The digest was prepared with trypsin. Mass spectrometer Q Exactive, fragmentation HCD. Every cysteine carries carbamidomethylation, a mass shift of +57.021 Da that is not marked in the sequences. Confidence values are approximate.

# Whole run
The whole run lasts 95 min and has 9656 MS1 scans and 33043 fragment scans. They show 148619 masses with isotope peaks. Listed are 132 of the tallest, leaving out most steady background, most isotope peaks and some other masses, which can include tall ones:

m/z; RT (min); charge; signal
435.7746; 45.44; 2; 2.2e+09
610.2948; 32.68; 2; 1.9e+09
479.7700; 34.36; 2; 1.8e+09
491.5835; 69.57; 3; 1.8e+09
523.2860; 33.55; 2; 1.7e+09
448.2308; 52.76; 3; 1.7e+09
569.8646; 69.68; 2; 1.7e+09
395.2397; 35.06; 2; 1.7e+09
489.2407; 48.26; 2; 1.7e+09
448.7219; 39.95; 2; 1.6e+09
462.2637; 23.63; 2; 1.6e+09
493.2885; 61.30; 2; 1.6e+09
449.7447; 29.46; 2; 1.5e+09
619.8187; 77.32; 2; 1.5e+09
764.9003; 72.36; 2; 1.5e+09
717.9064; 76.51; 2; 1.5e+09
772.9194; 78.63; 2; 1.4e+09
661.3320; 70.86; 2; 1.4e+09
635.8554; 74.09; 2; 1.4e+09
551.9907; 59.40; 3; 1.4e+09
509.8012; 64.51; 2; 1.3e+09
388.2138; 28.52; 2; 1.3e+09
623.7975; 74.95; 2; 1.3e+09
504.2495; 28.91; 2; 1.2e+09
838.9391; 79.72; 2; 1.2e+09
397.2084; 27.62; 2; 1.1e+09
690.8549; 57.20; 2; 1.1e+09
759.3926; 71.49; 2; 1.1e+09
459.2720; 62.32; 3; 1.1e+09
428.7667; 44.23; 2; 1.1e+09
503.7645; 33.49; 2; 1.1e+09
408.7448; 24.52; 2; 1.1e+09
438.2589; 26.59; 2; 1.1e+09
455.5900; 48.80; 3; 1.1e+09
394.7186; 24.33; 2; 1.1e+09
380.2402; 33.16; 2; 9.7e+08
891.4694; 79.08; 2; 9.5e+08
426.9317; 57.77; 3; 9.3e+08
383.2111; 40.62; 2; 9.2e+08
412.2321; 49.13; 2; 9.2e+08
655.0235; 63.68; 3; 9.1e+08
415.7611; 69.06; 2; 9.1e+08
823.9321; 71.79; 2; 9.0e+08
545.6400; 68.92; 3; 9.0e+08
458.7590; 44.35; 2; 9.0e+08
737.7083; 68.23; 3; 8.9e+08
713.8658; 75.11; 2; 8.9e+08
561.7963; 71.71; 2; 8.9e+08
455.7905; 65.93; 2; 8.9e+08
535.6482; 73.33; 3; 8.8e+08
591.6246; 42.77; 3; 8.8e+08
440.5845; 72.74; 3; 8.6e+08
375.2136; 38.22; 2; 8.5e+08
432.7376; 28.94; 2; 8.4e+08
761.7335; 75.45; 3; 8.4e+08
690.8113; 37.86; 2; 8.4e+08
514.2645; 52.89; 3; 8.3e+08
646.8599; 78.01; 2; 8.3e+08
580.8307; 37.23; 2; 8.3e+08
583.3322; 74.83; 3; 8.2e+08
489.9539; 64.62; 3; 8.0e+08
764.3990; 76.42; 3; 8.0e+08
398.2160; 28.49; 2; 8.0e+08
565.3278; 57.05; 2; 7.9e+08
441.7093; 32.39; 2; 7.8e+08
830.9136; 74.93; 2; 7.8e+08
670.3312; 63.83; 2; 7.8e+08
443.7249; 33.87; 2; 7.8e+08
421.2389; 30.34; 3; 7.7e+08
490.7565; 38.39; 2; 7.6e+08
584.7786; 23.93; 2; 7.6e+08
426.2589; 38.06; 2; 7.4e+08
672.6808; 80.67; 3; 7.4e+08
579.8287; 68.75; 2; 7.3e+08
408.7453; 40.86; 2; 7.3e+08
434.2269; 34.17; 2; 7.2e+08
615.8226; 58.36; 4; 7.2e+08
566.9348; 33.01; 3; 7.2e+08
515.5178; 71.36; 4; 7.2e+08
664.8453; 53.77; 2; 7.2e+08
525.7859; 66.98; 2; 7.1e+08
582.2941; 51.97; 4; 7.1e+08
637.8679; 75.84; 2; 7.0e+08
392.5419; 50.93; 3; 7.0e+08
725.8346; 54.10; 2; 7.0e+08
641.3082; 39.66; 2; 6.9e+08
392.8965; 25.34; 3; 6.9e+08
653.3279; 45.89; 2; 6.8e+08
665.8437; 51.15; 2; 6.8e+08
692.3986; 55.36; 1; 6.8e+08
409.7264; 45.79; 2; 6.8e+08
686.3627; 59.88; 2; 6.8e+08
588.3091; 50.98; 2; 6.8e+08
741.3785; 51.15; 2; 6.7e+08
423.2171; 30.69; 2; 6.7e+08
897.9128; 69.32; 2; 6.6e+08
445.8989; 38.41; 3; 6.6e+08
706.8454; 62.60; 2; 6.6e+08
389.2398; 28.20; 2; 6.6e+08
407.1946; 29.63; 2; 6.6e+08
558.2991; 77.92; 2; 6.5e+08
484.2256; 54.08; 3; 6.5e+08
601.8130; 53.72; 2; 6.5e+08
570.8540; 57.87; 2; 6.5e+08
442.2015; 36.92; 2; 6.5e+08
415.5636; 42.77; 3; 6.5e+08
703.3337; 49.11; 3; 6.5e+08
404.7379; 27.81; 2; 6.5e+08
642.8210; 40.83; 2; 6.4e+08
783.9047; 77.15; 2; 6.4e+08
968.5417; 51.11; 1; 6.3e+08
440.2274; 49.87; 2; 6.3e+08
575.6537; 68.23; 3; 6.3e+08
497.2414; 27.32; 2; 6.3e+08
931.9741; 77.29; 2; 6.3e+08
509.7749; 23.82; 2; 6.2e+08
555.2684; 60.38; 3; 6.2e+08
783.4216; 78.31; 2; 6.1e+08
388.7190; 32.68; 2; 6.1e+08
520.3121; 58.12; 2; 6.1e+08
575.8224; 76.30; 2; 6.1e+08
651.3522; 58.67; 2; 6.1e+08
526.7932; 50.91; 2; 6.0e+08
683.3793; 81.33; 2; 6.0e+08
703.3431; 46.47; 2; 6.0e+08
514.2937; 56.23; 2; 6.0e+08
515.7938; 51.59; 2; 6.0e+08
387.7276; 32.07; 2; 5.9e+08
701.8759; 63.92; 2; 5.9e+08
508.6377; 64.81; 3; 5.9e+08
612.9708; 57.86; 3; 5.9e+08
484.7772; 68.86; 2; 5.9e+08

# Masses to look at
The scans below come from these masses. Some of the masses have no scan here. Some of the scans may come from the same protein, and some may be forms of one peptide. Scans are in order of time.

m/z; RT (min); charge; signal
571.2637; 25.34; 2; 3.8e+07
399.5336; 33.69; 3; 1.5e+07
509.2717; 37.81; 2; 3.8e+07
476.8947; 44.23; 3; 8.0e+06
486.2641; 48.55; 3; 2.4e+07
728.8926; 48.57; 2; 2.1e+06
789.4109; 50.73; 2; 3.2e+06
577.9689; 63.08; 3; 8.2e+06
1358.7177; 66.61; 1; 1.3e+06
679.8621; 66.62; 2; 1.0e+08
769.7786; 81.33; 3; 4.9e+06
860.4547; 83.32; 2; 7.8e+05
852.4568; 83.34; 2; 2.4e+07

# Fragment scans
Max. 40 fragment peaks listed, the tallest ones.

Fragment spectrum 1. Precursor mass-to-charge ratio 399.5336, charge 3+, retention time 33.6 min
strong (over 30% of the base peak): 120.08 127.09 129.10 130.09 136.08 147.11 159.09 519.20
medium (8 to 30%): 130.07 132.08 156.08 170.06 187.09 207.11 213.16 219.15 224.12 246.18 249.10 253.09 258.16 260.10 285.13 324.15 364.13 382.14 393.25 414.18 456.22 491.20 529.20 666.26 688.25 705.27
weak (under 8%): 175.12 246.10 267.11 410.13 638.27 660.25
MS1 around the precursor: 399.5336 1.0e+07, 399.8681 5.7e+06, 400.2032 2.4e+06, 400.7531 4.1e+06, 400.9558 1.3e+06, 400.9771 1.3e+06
Proposed sequence: VWHDEHFVK
Certainty: firm
Peak labels:
y1 147.11
y2 246.18
y3 393.25
y7++ 456.22
y1-H2O 129.10
y1-NH3 130.09
a2 258.16
internal HDE-H2O 364.13
internal HDE 382.14
internal EHF 414.18
internal HDEH 519.20
internal DEHF 529.20
immonium F 120.08
immonium W 159.09

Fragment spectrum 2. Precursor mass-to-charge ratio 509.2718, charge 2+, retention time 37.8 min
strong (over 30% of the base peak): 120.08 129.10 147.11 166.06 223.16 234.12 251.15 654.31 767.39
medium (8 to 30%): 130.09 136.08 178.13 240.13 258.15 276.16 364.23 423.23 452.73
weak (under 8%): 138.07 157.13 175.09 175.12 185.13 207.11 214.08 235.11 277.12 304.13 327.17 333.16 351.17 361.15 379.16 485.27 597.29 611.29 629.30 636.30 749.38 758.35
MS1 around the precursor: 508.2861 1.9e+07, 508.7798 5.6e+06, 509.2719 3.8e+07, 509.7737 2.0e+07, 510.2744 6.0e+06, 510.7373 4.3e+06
Proposed sequence: IHIGSSFEK
Certainty: firm
Peak labels:
y1 147.11
y2 276.16
y3 423.23
y5 597.29
y6 654.31
y7 767.39
y8++ 452.73
b2 251.15
b3 364.23
y1-H2O 129.10
y1-NH3 130.09
y2-H2O 258.15
y6-H2O 636.30
y7-H2O 749.38
a2 223.16
internal SF-CO 207.11
internal SF 235.11
internal FE 277.12
internal GSSF 379.16
immonium F 120.08

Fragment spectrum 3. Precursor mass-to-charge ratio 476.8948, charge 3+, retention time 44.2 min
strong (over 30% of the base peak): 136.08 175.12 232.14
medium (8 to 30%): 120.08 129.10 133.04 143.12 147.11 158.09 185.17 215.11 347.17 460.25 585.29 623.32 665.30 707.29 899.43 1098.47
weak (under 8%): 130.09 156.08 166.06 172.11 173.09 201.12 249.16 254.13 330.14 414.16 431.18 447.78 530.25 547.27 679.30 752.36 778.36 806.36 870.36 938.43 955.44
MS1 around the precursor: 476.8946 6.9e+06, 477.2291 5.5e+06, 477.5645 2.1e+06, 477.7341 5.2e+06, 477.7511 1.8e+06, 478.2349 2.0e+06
Proposed sequence: VCNRFEYLN[Deamidated]GR
Certainty: firm
Peak labels:
y1 175.12
y2 232.14
y3 347.17
y4 460.25
y5 623.32
y6 752.36
y7 899.43
y9++ 585.29
y10++ 665.30
b4 530.25
b6 806.36
y1-NH3 158.09
y2-NH3 215.11
y3-NH3 330.14
a6 778.36
internal CNR 431.18
internal NRFE 547.27
immonium F 120.08
immonium C(cam) 133.04
immonium Y 136.08

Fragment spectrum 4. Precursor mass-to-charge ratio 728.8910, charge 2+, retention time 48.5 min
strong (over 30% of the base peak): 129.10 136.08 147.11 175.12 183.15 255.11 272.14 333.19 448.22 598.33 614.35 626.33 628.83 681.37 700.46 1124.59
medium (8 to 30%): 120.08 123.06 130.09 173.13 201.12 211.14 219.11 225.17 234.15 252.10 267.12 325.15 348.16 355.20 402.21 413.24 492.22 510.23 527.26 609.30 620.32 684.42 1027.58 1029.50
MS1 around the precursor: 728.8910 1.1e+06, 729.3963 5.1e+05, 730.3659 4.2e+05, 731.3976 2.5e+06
Proposed sequence: LSPLAEELRDSAR
Certainty: good
Peak labels:
y1 175.12
y3 333.19
y4 448.22
y11++ 628.83
b2 201.12
b10 1124.59
y9-NH3 1029.50
y11-NH3++ 620.32
a2 173.13

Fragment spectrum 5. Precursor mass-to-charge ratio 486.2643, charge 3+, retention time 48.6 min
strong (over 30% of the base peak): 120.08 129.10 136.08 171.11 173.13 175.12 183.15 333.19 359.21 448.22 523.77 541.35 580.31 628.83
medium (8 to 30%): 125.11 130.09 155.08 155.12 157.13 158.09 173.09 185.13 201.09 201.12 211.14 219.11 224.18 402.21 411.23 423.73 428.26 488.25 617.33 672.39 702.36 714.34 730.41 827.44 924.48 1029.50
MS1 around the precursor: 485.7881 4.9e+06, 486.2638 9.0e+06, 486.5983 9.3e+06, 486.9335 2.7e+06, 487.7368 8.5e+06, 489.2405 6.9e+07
The same neutral mass as scan 4, at another charge and at about the same time. Recurring here: scan 4's b2, y1, y3, y4 and y11++.
Proposed sequence: LSPLAEELRDSAR
Certainty: firm
Peak labels:
y1 175.12
y3 333.19
y4 448.22
y6++ 359.21
y7++ 423.73
y8++ 488.25
y9++ 523.77
y10++ 580.31
y11++ 628.83
b2 201.12
y1-NH3 158.09
y9-NH3 1029.50
a2 173.13
internal LA-CO 157.13
internal AE-CO 173.09
internal PL-CO 183.15
internal LA 185.13
internal AE 201.09
internal PL 211.14

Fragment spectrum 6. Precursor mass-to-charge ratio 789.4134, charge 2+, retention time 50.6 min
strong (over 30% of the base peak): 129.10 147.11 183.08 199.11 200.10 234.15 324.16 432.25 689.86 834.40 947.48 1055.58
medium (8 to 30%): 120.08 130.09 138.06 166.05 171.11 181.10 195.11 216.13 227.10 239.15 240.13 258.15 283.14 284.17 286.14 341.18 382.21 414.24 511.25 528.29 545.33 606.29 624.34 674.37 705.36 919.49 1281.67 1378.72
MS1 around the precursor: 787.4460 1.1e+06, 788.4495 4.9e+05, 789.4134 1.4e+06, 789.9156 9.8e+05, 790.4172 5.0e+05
Proposed sequence: AQPPEPANVELPTSK
Certainty: firm
Peak labels:
y1 147.11
y2 234.15
y4 432.25
y5 545.33
y6 674.37
y10 1055.58
y10++ 528.29
y12 1281.67
y13 1378.72
y13++ 689.86
b2 200.10
y1-H2O 129.10
y1-NH3 130.09
y2-H2O 216.13
y4-H2O 414.24
b2-NH3 183.08
internal PT-CO 171.11
internal PT-H2O 181.10
internal PP 195.11
internal PT 199.11
internal PE 227.10
internal PAN 283.14
internal PTS 286.14
internal PPE 324.16
internal PANV 382.21
internal PANVE 511.25
internal PPEPAN 606.29
internal PANVEL 624.34

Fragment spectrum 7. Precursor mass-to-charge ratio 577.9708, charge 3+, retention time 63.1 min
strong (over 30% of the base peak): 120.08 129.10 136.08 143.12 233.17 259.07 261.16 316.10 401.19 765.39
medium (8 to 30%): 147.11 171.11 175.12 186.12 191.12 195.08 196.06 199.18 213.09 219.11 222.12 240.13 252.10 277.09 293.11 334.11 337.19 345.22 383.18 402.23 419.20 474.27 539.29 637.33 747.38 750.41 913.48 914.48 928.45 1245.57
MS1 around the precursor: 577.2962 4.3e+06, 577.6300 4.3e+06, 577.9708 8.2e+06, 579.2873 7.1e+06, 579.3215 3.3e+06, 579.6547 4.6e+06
Proposed sequence: IFIIDTTYPEHTGPK
Certainty: firm
Peak labels:
y1 147.11
y4 402.23
y5 539.29
y7 765.39
y8 928.45
y11 1245.57
b2 261.16
y1-H2O 129.10
y7-H2O 747.38
a2 233.17
immonium F 120.08
immonium Y 136.08

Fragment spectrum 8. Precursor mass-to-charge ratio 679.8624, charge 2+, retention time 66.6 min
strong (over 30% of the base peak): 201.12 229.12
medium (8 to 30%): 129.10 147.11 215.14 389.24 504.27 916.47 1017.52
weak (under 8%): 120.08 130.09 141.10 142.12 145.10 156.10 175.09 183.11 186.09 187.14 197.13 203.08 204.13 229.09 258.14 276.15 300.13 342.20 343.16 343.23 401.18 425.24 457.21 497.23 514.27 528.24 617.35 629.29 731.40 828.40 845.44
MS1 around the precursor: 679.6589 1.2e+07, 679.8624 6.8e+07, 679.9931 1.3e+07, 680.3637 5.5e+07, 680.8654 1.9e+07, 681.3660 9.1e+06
Proposed sequence: DILTANNIDIEK
Certainty: firm
Peak labels:
y1 147.11
y2 276.15
y3 389.24
y4 504.27
y5 617.35
y6 731.40
y7 845.44
y8 916.47
y9 1017.52
b2 229.12
b3 342.20
y1-H2O 129.10
y1-NH3 130.09
y2-H2O 258.14
y7-NH3 828.40
b4-H2O 425.24
a2 201.12
internal AN 186.09
internal LT-CO 187.14
internal LT-H2O 197.13
internal LT 215.14
internal NN 229.09
internal ANN 300.13
internal NID 343.16
internal TANN 401.18
internal NNID 457.21

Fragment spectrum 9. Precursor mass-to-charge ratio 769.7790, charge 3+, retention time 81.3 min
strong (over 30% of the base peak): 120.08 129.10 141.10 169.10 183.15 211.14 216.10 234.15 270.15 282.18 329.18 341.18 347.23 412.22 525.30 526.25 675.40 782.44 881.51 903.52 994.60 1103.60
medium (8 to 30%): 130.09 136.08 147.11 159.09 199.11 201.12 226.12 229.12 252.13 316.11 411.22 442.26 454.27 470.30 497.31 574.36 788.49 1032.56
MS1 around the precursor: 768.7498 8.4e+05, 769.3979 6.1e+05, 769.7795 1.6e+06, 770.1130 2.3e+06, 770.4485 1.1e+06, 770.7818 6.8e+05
Proposed sequence: APTAALKEVLPLAEDITNILSK
Certainty: firm
Peak labels:
y1 147.11
y2 234.15
y3 347.23
y5 574.36
y6 675.40
y7 788.49
y8 903.52
y9 1032.56
y10 1103.60
b2 169.10
b3 270.15
b4 341.18
b5 412.22
b6 525.30
b8 782.44
b9 881.51
b10 994.60
y1-H2O 129.10
y1-NH3 130.09
b3-H2O 252.13
a2 141.10
a6 497.31
internal LP-CO 183.15
internal PT 199.11
internal LS 201.12
internal LP 211.14
internal TN 216.10
internal EV 229.12
internal PLA 282.18
internal AED 316.11
internal ITN 329.18
internal PLAE 411.22
internal PTAAL 454.27
internal LKEV 470.30
internal PLAED 526.25

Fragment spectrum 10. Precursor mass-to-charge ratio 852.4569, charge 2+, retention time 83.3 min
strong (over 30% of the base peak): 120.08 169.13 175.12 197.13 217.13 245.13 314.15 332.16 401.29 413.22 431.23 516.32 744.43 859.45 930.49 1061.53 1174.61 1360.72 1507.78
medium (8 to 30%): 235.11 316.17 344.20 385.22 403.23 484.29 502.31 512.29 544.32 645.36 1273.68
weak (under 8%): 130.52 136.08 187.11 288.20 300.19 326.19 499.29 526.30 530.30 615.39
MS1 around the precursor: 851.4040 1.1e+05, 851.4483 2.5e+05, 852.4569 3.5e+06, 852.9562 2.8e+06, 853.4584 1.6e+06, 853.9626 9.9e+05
Proposed sequence: VPFSVLMADVEDLIR
Certainty: firm
Peak labels:
y1 175.12
y2 288.20
y3 401.29
y4 516.32
y5 645.36
y6 744.43
y7 859.45
y8 930.49
y9 1061.53
y10 1174.61
y11 1273.68
y12 1360.72
y13 1507.78
b2 197.13
b3 344.20
b4 431.23
b5 530.30
y4-NH3 499.29
b3-H2O 326.19
b4-H2O 413.22
b5-H2O 512.29
a2 169.13
a4 403.23
a5 502.31
internal SV 187.11
internal PF-CO 217.13
internal FS 235.11
internal PF 245.13
internal SVL 300.19
internal PFS-H2O 314.15
internal LMA 316.17
internal PFS 332.16
internal PFSVL 544.32
immonium F 120.08

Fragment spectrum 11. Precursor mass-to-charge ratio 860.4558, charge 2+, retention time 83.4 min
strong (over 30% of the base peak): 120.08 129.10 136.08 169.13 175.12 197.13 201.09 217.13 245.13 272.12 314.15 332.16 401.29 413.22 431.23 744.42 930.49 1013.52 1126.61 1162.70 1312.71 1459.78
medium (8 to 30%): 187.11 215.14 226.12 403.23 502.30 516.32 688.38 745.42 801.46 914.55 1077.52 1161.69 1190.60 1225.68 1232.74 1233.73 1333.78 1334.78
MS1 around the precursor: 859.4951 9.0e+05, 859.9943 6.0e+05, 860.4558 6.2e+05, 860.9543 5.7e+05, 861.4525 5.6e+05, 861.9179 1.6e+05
Compared with scan 10, the neutral mass is about 16.00 Da heavier. Recurring here: scan 10's b2, b4, y1, y3, y4, y6 and y8. Shifted by that mass: scan 10's y9 to 1077.52, y10 to 1190.60.
Proposed sequence: VPFSVLM[Oxidation]ADVEDLIR
Certainty: firm
Peak labels:
y1 175.12
y3 401.29
y4 516.32
y6 744.42
y8 930.49
y9 1077.52
y10 1190.60
b2 197.13
b4 431.23
y9-CH4SO 1013.52
y10-CH4SO 1126.61
y11-CH4SO 1225.68
y12-CH4SO 1312.71
y13-CH4SO 1459.78
b4-H2O 413.22
a2 169.13
a4 403.23
internal SV 187.11
internal PF-CO 217.13
internal PF 245.13
internal PFS-H2O 314.15
internal PFS 332.16
immonium F 120.08

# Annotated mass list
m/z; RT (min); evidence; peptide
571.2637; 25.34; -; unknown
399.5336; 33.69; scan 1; VWHDEHFVK
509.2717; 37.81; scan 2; IHIGSSFEK
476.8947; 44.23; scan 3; VCNRFEYLN[Deamidated]GR
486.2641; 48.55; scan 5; LSPLAEELRDSAR
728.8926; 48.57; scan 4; LSPLAEELRDSAR
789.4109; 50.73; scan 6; AQPPEPANVELPTSK
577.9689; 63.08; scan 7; IFIIDTTYPEHTGPK
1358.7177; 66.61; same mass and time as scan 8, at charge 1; DILTANNIDIEK
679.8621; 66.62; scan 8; DILTANNIDIEK
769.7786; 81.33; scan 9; APTAALKEVLPLAEDITNILSK
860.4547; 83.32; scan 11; VPFSVLM[Oxidation]ADVEDLIR
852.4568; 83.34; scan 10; VPFSVLMADVEDLIR